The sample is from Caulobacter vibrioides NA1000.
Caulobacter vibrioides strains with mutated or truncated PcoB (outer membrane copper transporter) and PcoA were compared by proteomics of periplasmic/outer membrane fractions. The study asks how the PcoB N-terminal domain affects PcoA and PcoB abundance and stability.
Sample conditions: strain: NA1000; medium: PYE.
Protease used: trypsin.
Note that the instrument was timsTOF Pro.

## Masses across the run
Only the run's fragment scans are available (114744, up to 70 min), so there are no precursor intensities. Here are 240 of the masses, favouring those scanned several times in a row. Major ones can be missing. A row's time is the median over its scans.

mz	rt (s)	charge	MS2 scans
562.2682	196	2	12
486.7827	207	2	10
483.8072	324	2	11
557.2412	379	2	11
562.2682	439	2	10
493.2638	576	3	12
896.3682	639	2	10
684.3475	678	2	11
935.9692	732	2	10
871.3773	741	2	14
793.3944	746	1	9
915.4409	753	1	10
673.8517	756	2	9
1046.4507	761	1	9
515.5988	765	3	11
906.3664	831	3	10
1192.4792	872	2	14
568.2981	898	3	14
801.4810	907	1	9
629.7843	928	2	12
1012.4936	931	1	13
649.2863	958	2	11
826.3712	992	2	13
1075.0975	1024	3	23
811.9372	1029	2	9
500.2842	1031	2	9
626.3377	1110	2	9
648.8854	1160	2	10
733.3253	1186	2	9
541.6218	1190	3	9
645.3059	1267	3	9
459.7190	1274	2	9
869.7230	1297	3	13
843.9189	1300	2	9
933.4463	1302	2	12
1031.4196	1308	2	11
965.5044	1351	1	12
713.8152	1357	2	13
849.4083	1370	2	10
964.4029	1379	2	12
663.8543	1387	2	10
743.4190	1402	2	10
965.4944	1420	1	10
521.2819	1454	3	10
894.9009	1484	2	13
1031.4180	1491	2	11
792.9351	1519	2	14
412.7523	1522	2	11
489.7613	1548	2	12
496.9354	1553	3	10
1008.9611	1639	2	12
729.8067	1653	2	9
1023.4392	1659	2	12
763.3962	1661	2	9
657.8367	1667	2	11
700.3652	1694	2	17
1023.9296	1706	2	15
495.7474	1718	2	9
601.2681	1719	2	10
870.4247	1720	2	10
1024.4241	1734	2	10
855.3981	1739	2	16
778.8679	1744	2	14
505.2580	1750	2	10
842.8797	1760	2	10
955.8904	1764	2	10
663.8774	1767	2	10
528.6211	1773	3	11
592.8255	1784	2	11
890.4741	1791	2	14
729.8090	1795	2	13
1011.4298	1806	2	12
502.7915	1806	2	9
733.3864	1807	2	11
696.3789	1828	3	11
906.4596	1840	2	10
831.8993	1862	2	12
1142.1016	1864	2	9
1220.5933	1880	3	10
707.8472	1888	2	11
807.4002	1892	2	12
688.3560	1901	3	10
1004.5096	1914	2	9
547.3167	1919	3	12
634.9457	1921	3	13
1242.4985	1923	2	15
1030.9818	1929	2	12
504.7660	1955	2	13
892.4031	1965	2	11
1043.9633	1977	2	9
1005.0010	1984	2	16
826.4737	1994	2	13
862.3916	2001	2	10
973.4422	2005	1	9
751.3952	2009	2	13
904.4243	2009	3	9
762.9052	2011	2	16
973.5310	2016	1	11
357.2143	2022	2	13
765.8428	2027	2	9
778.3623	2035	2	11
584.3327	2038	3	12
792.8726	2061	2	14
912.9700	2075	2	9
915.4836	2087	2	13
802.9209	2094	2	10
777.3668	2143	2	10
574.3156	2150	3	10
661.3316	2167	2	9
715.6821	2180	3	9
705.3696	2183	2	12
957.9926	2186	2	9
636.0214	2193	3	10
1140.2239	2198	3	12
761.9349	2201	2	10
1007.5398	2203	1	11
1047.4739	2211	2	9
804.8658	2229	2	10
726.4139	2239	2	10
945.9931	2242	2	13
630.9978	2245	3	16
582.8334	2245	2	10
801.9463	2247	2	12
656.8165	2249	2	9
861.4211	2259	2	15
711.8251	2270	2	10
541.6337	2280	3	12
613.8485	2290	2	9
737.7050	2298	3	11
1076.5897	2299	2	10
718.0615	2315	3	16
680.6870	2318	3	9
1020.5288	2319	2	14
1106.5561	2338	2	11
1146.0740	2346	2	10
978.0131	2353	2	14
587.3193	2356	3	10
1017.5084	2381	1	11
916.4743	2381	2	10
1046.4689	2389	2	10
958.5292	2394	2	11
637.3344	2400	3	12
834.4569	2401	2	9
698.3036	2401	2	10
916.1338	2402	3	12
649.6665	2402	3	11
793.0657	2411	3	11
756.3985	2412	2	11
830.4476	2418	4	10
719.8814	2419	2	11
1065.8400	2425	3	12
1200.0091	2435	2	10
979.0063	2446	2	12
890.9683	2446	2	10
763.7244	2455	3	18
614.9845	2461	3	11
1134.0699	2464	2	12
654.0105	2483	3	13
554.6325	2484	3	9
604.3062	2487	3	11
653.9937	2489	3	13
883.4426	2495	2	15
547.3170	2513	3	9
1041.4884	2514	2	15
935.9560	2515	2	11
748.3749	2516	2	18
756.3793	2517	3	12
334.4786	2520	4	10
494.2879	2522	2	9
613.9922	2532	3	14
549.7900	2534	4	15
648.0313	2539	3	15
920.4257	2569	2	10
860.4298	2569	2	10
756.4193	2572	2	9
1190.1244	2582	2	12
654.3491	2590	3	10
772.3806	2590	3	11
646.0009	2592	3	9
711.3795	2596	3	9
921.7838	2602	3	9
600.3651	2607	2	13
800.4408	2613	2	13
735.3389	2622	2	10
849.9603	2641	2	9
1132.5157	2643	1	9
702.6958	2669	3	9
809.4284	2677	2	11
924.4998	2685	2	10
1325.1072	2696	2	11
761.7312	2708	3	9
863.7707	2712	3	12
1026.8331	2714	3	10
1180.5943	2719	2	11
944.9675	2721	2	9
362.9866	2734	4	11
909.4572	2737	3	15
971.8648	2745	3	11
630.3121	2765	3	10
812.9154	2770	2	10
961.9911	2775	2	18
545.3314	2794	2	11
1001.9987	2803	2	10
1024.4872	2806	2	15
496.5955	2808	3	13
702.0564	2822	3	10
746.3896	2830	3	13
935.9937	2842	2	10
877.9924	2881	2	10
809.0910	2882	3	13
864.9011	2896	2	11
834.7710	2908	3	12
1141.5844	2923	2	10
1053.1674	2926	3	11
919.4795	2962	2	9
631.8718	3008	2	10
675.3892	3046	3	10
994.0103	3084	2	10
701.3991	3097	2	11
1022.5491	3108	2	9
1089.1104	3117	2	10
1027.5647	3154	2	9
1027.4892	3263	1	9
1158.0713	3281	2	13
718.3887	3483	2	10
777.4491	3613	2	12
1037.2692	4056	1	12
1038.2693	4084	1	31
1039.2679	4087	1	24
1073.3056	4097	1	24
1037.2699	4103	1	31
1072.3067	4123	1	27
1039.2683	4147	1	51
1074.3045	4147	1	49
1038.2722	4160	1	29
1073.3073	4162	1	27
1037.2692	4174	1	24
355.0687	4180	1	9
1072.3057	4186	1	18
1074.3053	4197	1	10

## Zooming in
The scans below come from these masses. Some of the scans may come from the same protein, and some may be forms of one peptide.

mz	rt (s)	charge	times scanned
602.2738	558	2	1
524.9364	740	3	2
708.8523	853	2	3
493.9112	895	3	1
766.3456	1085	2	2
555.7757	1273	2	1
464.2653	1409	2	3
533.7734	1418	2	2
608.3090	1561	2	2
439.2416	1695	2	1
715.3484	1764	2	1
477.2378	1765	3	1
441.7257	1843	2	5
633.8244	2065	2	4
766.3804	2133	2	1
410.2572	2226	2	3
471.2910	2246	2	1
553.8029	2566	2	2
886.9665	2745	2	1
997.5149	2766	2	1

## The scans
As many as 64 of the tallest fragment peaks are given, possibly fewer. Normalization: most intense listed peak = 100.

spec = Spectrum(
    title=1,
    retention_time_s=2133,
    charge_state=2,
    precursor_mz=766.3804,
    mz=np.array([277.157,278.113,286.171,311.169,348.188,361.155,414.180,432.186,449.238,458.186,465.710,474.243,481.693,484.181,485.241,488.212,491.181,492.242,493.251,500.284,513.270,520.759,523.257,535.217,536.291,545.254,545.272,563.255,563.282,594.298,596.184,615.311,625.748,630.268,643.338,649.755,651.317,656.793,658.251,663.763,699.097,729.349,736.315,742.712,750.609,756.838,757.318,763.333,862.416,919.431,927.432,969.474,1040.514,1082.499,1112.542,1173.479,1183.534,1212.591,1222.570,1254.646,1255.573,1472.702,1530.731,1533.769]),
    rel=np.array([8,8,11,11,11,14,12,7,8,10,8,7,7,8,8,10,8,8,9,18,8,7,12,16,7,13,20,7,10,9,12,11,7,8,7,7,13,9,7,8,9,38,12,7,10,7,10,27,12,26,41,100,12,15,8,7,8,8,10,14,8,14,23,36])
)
Interpreted peaks: {"y8+": 969.474, "y8++": 485.241, "y9+ +A": 1040.514, "y9++": 520.759, "y11+ +IT": 1254.646, "b2+ +YN": 278.113, "b4+ +IT": 492.242, "b5+ +A": 563.282, "b5-H2O+": 545.272, "b8-H2O+": 862.416}
Possible peptides:
- YNITAPYGSLNYR - 0.90
Probable co-eluting peptide: YLATYGVDLC(cam)EAR (2+, m/z 765.87): b3+ 348.188, b4+ 449.238, y6+ 763.333, y8+ 919.431, y10+ 1183.534

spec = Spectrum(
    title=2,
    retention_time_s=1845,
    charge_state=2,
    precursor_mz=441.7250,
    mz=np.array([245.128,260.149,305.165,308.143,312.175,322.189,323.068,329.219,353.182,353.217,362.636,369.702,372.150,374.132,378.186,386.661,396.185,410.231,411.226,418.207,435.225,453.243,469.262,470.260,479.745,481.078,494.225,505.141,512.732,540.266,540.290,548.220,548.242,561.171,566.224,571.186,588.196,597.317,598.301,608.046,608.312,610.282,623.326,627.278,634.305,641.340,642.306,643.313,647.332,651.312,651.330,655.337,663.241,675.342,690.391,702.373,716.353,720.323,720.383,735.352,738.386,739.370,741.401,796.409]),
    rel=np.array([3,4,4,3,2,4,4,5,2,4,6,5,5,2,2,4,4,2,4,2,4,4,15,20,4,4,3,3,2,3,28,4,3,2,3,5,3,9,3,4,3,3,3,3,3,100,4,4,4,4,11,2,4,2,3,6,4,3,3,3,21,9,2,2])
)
Interpreted peaks: {"y2+ +FR": 322.189, "y3+ +F": 469.262, "y4+ +A": 540.290, "y5+ +T": 641.340, "y6+ +P": 738.386, "y6++": 369.702, "y2-NH3+": 305.165, "y5-H2O+": 623.326, "y6-H2O+": 720.383, "b5-H2O+": 396.185}
Possible peptides:
- SGPTAFFR - 0.99

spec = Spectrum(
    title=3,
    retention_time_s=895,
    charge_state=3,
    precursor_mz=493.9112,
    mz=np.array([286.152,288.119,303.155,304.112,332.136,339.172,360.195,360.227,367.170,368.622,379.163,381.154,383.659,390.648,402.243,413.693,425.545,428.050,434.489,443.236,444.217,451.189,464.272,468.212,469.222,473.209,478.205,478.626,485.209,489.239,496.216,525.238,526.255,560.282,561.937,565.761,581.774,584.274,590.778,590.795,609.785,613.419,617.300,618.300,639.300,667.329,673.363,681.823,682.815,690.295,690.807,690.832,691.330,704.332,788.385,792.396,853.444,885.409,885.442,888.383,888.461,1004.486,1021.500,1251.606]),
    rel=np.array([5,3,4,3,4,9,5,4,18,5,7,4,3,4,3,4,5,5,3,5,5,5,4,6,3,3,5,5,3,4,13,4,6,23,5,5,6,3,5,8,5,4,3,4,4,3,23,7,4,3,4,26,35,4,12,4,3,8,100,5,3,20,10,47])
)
Interpreted peaks: {"y3+ +GQR": 360.195, "y4+ +E": 489.239, "y5+ +A": 560.282, "y6+ +I": 673.363, "y7+ +D": 788.385, "y8+ +P": 885.442, "y11++ +SAH": 590.795, "y12+ +A": 1251.606, "y13++ +E": 690.832, "y2-NH3+": 286.152, "y9-H2O+": 1004.486, "y11-H2O++": 581.774, "y12-H2O++": 617.300, "y13-H2O++": 681.823, "int. EAS": 288.119, "int. ASAH": 367.170, "y13++ M+1": 691.330}
Possible peptides:
- VEASAHPDIAEGQR - 0.99

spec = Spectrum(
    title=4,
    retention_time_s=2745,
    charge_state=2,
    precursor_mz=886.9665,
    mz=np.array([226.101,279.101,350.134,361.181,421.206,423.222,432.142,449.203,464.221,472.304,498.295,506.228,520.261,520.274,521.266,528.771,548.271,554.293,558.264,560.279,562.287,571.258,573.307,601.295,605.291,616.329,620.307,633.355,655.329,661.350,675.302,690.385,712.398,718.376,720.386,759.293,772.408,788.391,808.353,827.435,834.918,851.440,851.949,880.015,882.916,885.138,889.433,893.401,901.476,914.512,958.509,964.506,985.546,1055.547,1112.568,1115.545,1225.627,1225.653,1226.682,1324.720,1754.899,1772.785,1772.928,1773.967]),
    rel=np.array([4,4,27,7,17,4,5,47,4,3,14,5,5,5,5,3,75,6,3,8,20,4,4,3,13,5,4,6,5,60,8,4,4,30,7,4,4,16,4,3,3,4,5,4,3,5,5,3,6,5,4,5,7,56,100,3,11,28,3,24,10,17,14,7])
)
Interpreted peaks: {"y3+ +GER": 361.181, "y5+ +QA": 560.279, "y6+ +D": 675.302, "y7+ +L": 788.391, "y8+ +L": 901.476, "y10+ +PG": 1055.547, "y11+ +G": 1112.568, "y12+ +I": 1225.653, "y13+ +V": 1324.720, "y14++ +V": 712.398, "y16++ +YD": 851.440, "b3+ +AYD": 350.134, "b4+ +V": 449.203, "b5+ +V": 548.271, "b6+ +I": 661.350, "b7+ +G": 718.376, "a4+": 421.206, "a5+": 520.274, "a6+": 633.355, "a7+": 690.385, "y16++ M+1": 851.949}
Possible peptides:
- AYDVVIGPGLLDQAGER - 0.99

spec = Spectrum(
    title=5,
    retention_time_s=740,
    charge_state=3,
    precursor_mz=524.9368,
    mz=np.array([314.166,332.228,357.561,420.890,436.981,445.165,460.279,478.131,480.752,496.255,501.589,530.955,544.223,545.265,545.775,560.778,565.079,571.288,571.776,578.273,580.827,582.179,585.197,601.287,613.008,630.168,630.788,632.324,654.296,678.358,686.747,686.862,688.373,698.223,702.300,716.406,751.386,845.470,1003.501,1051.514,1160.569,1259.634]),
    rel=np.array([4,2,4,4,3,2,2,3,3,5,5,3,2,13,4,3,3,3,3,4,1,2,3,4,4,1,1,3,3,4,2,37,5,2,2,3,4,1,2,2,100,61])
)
Interpreted peaks: {"y6+": 716.406, "y7+ +E": 845.470, "y8++ +D": 480.752, "y9++ +E": 545.265, "y10+ +A": 1160.569, "y11+ +V": 1259.634, "y12++ +I": 686.862, "y13++ +E": 751.386, "b3+ +AEI": 314.166, "y5-NH3+": 571.288, "y10-H2O++": 571.776, "y12-NH3++": 678.358}
Possible peptides:
- AEIVAEDEKEAGRR - 0.99

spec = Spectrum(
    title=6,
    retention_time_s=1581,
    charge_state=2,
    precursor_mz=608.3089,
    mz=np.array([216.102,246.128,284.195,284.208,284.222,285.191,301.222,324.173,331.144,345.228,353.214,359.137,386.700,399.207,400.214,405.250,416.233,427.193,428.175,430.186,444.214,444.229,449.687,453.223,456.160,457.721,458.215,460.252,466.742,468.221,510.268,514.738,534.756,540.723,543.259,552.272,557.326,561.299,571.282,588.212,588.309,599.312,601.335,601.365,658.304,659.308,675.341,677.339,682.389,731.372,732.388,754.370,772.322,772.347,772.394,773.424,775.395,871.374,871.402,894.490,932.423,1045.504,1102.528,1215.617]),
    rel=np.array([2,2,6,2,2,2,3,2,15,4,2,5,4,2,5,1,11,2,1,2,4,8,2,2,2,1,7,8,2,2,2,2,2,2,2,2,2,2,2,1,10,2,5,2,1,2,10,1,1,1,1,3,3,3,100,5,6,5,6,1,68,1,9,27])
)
Interpreted peaks: {"y3+ +AVR": 345.228, "y4+ +D": 460.252, "y5+ +Q": 588.309, "y6+ +S": 675.341, "y7+ +P": 772.394, "y7++": 386.700, "y8+ +C(cam)": 932.423, "y9+ +L": 1045.504, "y10+ +G": 1102.528, "b3+ +LGL": 284.195, "b4+ +C(cam)": 444.229, "b8+": 871.402, "y5-NH3+": 571.282, "y6-NH3+": 658.304, "y9-NH3++": 514.738, "y10-NH3++": 543.259, "a4+": 416.233, "parent-H2O++": 599.312, "parent+": 1215.617, "int. GLC(cam)": 331.144, "int. PSQD": 428.175}
Possible peptides:
- LGLC(cam)PSQDAVR - 0.99

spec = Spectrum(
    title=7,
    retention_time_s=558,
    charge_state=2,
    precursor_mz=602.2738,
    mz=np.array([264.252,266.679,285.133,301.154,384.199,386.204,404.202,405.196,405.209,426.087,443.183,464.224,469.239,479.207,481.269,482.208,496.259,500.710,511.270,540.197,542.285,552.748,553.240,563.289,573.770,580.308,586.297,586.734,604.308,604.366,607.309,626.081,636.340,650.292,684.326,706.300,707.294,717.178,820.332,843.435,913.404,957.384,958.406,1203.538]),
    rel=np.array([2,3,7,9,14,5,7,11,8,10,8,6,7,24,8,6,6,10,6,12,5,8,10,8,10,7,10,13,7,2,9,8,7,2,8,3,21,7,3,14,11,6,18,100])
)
Interpreted peaks: {"y3+ +ETR": 405.209, "y6+ +GDE": 706.300, "y7+ +N": 820.332, "y8+ +H": 957.384, "y8++": 479.207, "y9++ +F": 552.748, "b3+ +VFH": 384.199, "parent+": 1203.538}
Possible peptides:
- VFHNGDEETR - 0.90

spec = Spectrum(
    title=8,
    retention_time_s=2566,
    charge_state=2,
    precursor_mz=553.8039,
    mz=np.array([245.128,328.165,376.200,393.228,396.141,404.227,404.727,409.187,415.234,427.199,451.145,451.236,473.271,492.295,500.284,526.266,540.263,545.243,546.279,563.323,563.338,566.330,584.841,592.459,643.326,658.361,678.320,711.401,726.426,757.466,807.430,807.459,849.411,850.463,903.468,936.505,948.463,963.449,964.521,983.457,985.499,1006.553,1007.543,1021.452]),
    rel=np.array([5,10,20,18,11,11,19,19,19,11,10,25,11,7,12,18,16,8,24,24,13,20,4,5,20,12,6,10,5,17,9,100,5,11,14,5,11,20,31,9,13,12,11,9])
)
Interpreted peaks: {"y3+ +FAR": 393.228, "y4+ +V": 492.295, "y5+ +A": 563.323, "y7+ +PF": 807.459, "y7++": 404.227, "y8+ +E": 936.505, "y9+ +A": 1007.543, "y3-NH3+": 376.200, "b5-H2O+": 526.266}
Possible peptides:
- VAEPFAVFAR - 0.99

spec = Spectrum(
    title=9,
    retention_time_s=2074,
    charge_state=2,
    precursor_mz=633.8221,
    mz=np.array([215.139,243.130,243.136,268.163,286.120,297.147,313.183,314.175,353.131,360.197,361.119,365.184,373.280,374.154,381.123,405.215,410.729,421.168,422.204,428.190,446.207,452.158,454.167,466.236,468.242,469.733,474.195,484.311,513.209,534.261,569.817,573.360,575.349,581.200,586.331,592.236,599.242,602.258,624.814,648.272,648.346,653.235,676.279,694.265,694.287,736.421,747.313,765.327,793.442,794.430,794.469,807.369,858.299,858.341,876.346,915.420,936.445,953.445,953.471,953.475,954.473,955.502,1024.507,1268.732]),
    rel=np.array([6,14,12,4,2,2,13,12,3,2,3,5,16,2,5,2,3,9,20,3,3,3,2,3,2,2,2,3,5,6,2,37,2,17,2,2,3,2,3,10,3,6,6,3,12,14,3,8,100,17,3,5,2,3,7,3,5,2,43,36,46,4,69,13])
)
Interpreted peaks: {"y3+ +IIK": 373.280, "y5+ +AE": 573.360, "y6+ +Y": 736.421, "y7+ +G": 793.442, "y8+ +C(cam)": 953.475, "y9+ +A": 1024.507, "b2+ +EL": 243.136, "b3+ +A": 314.175, "b4+ +C(cam)": 474.195, "b6+ +GY": 694.287, "b7+ +A": 765.327, "y4-H2O+": 484.311, "y6-NH3++": 360.197, "y8-NH3+": 936.445, "y8-H2O++": 468.242, "b5-H2O+": 513.209, "b6-H2O+": 676.279, "b7-H2O+": 747.313, "b8-H2O+": 876.346, "a2+": 215.139, "a4+": 446.207, "parent-H2O++": 624.814, "int. C(cam)GY": 381.123, "int. GYAE": 421.168, "int. AC(cam)GY": 452.158}
Possible peptides:
- ELAC(cam)GYAEIIK - 0.99

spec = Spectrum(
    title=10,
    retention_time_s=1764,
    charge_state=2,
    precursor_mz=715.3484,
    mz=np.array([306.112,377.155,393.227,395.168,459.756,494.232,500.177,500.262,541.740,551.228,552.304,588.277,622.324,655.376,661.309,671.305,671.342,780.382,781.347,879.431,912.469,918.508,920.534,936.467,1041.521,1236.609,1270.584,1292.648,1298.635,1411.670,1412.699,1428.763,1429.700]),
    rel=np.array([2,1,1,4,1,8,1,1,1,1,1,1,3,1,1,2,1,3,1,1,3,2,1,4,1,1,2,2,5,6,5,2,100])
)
Interpreted peaks: {"y3+ +AFR": 393.227, "y7+": 780.382, "y9+ +GV": 936.467, "y13+": 1292.648, "b4+": 395.168, "b5+ +V": 494.232, "b4-H2O+": 377.155, "parent+": 1429.700}
Possible peptides:
- HGEAVGVGMAQAFR - 0.90

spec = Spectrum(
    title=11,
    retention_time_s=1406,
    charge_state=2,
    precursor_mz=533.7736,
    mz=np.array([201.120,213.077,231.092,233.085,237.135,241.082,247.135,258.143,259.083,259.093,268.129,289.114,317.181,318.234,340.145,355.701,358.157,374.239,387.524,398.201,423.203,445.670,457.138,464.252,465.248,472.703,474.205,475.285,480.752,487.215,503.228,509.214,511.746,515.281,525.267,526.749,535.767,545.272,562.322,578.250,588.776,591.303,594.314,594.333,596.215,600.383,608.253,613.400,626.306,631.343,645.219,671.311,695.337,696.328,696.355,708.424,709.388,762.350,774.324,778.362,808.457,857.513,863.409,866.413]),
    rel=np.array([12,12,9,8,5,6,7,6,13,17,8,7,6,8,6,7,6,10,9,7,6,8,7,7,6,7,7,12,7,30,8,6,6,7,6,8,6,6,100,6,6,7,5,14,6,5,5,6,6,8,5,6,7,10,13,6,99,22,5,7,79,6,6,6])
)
Interpreted peaks: {"y4+": 374.239, "y5+ +T": 475.285, "y6+ +S": 562.322, "y7+ +F": 709.388, "y8+ +V": 808.457, "b2+ +EE": 259.093, "b3+ +V": 358.157, "y2-NH3+": 201.120, "b2-H2O+": 241.082, "b3-H2O+": 340.145, "b4-H2O+": 487.215, "parent-NH3++": 525.267, "int. TGV": 258.143}
Possible peptides:
- EEVFSTGVAK - 0.99

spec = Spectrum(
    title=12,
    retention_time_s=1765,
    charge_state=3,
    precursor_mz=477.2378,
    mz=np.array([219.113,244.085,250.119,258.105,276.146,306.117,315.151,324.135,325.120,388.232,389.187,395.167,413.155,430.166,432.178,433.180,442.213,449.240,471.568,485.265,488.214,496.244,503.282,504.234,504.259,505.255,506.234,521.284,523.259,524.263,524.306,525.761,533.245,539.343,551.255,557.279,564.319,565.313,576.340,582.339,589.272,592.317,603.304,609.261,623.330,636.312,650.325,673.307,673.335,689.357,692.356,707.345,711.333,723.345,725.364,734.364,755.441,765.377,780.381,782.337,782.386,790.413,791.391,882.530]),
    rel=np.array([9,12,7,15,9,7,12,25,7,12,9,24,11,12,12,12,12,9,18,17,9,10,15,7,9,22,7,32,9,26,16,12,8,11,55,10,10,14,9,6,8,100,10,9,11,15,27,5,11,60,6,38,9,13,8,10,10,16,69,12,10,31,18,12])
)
Interpreted peaks: {"y4+": 521.284, "y5+ +A": 592.317, "y7+ +GM": 780.381, "b3+ +HGE": 324.135, "b4+ +A": 395.167, "b6+ +VG": 551.255, "b7+ +V": 650.325, "b8+ +G": 707.345, "y4-NH3+": 504.259, "b3-H2O+": 306.117, "b6-H2O+": 533.245, "a6+": 523.259, "parent-NH3+++": 471.568}
Possible peptides:
- HGEAVGVGMAQAFR - 0.99

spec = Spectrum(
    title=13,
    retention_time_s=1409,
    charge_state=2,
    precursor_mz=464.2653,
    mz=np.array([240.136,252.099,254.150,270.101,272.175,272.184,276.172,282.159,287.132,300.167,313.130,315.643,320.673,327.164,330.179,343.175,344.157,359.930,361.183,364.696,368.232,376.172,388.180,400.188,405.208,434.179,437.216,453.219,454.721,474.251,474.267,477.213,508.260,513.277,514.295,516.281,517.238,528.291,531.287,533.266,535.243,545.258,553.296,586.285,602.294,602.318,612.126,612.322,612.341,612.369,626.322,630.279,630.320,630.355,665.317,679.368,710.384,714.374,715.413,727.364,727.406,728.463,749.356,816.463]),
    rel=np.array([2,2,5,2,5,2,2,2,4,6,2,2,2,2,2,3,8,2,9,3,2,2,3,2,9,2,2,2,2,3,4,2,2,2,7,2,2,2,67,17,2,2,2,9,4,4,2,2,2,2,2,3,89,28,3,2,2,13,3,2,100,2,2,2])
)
Interpreted peaks: {"y3+ +GER": 361.183, "y4+ +L": 474.267, "y5+ +G": 531.287, "y6+ +V": 630.355, "y7+ +P": 727.406, "y2-NH3+": 287.132, "y3-H2O+": 343.175, "y3-NH3+": 344.157, "y5-H2O+": 513.277, "y6-H2O+": 612.341, "y7-NH3+": 710.384, "int. PVG": 254.150, "int. PVGLGE": 553.296}
Possible peptides:
- TVPVGLGER - 0.99

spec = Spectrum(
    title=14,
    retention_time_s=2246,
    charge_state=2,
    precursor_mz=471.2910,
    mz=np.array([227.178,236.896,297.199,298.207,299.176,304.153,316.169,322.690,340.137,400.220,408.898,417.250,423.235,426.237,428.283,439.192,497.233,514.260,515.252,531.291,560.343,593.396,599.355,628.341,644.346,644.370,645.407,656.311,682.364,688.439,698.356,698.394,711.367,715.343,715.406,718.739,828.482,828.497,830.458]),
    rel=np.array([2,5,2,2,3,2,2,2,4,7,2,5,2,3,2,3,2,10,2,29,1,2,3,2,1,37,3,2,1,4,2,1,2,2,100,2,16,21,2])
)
Interpreted peaks: {"y3+ +LER": 417.250, "y4+ +N": 531.291, "y5+ +L": 644.370, "y5++": 322.690, "y6+ +A": 715.406, "y7+ +L": 828.497, "b2+ +LL": 227.178, "b3+ +A": 298.207, "y3-NH3+": 400.220, "y4-NH3+": 514.260, "y6-NH3+": 698.394}
Possible peptides:
- LLALNLER - 0.99

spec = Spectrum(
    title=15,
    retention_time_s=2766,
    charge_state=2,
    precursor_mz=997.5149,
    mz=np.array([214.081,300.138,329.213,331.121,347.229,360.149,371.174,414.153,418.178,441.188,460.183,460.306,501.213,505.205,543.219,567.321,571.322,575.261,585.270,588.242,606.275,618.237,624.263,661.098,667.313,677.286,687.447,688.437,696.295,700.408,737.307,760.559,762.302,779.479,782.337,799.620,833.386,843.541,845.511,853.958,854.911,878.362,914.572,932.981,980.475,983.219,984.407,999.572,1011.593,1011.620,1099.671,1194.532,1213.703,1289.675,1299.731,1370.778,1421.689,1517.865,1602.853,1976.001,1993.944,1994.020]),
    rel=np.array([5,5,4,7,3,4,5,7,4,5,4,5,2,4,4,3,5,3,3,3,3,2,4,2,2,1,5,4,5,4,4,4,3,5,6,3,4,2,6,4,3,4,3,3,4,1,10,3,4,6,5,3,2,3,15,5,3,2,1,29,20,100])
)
Interpreted peaks: {"y3+ +ISK": 347.229, "y4+ +L": 460.306, "y6+ +IN": 687.447, "y8+ +GV": 843.541, "y9+ +A": 914.572, "y10+ +P": 1011.620, "y13+ +SNS": 1299.731, "y14+ +A": 1370.778, "b7+": 624.263, "b9+ +AS": 782.337, "y3-H2O+": 329.213, "b8-H2O+": 677.286, "b10-H2O+": 878.362, "parent+": 1994.020}
Possible peptides:
- GGSSSTFASNSPAGVINLISK - 0.90

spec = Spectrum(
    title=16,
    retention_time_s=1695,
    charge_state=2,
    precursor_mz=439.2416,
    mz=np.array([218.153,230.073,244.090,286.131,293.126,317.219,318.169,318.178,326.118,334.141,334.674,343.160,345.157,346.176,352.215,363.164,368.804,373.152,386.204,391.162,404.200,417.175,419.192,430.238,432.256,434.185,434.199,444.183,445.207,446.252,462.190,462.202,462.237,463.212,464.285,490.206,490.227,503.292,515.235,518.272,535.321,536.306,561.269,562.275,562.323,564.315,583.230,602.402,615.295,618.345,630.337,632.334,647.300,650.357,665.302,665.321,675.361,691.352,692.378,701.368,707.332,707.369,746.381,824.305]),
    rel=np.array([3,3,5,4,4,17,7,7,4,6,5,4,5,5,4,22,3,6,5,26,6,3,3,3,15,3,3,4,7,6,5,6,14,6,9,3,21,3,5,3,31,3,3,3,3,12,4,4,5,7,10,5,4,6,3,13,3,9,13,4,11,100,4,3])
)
Interpreted peaks: {"y2+ +AK": 218.153, "y3+ +V": 317.219, "y4+ +F": 464.285, "y5+ +A": 535.321, "y6+ +D": 650.357, "y7+ +G": 707.369, "b4+": 343.160, "b6+ +AF": 561.269, "y6-H2O+": 632.334, "parent-H2O++": 430.238, "int. GDA": 244.090, "int. AFV": 318.178, "int. DAF": 334.141, "int. GDAF": 391.162}
Possible peptides:
- GIGDAFVAK - 0.99

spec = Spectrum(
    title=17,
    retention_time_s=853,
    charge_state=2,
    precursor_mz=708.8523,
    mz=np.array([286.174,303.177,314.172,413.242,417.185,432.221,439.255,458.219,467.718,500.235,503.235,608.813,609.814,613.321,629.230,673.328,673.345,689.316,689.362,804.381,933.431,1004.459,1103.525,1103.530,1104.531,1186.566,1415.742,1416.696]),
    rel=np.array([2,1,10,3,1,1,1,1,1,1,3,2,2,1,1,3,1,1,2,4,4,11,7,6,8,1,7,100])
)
Compared with scan 5, the neutral mass is about 156.10 Da lighter. Shared peaks include that scan's b3+. Moved by the same mass, divided by the ion's charge: that scan's y7+ to 689.362 (y6+ here), y10+ to 1004.459 (y9+ here), y11+ to 1103.530 (y10+ here), y12++ to 608.813 (y11++ here), y13++ to 673.328 (y12++ here).
Interpreted peaks: {"y3+ +AGR": 303.177, "y4+ +E": 432.221, "y6+ +EK": 689.362, "y7+ +D": 804.381, "y8+ +E": 933.431, "y9+ +A": 1004.459, "y10+ +V": 1103.530, "y11++ +I": 608.813, "y12++ +E": 673.328, "b3+ +AEI": 314.172, "b4+ +V": 413.242, "b6+ +AE": 613.321, "y8-H2O++": 458.219, "a3+": 286.174, "parent+": 1416.696}
Possible peptides:
- AEIVAEDEKEAGR - 0.99

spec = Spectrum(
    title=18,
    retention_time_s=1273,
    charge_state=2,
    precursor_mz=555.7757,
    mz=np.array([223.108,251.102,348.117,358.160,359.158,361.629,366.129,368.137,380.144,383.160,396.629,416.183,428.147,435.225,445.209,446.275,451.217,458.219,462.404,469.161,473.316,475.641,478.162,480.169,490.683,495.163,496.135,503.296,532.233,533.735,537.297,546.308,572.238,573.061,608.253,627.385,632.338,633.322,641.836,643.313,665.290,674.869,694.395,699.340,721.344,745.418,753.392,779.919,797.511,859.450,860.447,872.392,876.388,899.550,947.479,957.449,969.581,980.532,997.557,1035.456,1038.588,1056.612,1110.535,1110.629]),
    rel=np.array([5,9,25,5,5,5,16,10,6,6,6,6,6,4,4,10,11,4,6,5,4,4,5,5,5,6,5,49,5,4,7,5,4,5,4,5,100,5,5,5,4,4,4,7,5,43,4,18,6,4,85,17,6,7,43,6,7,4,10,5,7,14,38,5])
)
Interpreted peaks: {"y4+": 446.275, "y5+ +G": 503.296, "y6+ +E": 632.338, "y7+ +I": 745.418, "y8+ +D": 860.447, "y9+ +S": 947.479, "b2+ +YS": 251.102, "b3+ +D": 366.129, "b5+ +IE": 608.253, "b6+ +G": 665.290, "b3-H2O+": 348.117, "a2+": 223.108, "parent+": 1110.535, "int. DIE": 358.160}
Possible peptides:
- YSDIEGGTLR - 0.99

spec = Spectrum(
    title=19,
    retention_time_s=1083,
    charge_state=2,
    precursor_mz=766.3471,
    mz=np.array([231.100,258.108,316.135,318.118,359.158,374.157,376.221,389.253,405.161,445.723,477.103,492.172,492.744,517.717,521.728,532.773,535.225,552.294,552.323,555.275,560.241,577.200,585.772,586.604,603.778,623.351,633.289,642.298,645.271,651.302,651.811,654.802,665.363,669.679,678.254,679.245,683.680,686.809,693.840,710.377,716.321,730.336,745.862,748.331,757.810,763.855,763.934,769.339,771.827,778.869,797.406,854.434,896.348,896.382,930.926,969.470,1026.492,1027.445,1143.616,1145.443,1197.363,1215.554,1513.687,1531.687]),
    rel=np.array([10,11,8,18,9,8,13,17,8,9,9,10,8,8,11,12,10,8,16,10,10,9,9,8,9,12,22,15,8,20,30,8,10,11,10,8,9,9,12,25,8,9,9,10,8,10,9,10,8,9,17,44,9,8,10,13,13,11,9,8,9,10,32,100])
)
Interpreted peaks: {"y3+ +TIR": 389.253, "y4+ +Y": 552.323, "y5+ +A": 623.351, "y6+ +S": 710.377, "y7+ +S": 797.406, "y8+ +G": 854.434, "y9+ +D": 969.470, "y10+ +G": 1026.492, "y13++ +SST": 651.302, "b2+ +TE": 231.100, "b4+ +SS": 405.161, "b7+ +TGD": 678.254, "y11-H2O++": 555.275, "y13-H2O++": 642.298, "parent+": 1531.687}
Possible peptides:
- TESSTGDGSSAYTIR - 0.99

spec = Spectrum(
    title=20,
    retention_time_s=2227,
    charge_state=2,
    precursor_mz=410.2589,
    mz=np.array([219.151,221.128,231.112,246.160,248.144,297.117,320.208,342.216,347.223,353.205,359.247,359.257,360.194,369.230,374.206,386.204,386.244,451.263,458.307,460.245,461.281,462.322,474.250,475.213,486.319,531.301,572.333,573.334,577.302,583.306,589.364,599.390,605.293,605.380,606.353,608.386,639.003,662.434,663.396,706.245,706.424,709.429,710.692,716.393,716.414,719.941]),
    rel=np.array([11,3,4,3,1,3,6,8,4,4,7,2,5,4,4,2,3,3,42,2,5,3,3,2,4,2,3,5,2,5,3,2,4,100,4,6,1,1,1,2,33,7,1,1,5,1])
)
Interpreted peaks: {"y2+ +AR": 246.160, "y3+ +L": 359.247, "y4+ +V": 458.307, "y5+ +F": 605.380, "y6+ +T": 706.424, "b4+": 461.281, "y3-NH3+": 342.216}
Possible peptides:
- LTFVLAR - 0.99

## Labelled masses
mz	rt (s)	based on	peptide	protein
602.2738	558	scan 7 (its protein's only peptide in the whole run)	VFHNGDEETR	lolD1 (rests on one peptide)
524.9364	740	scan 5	AEIVAEDEKEAGRR	aroB
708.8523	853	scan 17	AEIVAEDEKEAGR	aroB
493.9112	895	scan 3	VEASAHPDIAEGQR	DUF2855 domain-containing protein (A0A0H3CCH5)
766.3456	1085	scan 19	TESSTGDGSSAYTIR	TonB-dependent receptor (A0A0H3CC95)
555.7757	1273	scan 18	YSDIEGGTLR	TonB-dependent receptor (A0A0H3CC95)
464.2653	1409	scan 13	TVPVGLGER	aroB
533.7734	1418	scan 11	EEVFSTGVAK	TonB-dependent receptor (A0A0H3CC95)
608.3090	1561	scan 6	LGLC(cam)PSQDAVR	aroB
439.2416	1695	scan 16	GIGDAFVAK	aroB
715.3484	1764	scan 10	HGEAVGVGMAQAFR	aroB
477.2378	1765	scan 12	HGEAVGVGMAQAFR	aroB
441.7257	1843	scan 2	SGPTAFFR	TonB-dependent receptor (A0A0H3CC95)
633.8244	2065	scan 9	ELAC(cam)GYAEIIK	aroB
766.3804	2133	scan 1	YNITAPYGSLNYR	TonB-dependent receptor (A0A0H3CC95)
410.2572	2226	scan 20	LTFVLAR	aroB
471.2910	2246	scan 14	LLALNLER	aroB
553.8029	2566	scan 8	VAEPFAVFAR	TonB-dependent receptor (A0A0H3CC95)
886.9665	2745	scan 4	AYDVVIGPGLLDQAGER	aroB
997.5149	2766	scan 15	GGSSSTFASNSPAGVINLISK	TonB-dependent receptor (A0A0H3CC95)

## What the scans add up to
- Scans 1, 2, 8, 11, 15, 18 and 19: 7 peptides of TonB-dependent receptor (CCNA_03096, A0A0H3CC95). These scans cover residues 46-55, 94-108, 158-178, 347-356, 492-499, 506-518 and 597-606 of its 831 residues.
- Scans 4, 5, 6, 9, 10, 12, 13, 14, 16, 17 and 20: 10 peptides of 3-dehydroquinate synthase (aroB, B8H332). These scans cover residues 4-29, 91-98, 180-190, 230-243, 268-281, 286-296 and 338-353 of its 370 residues.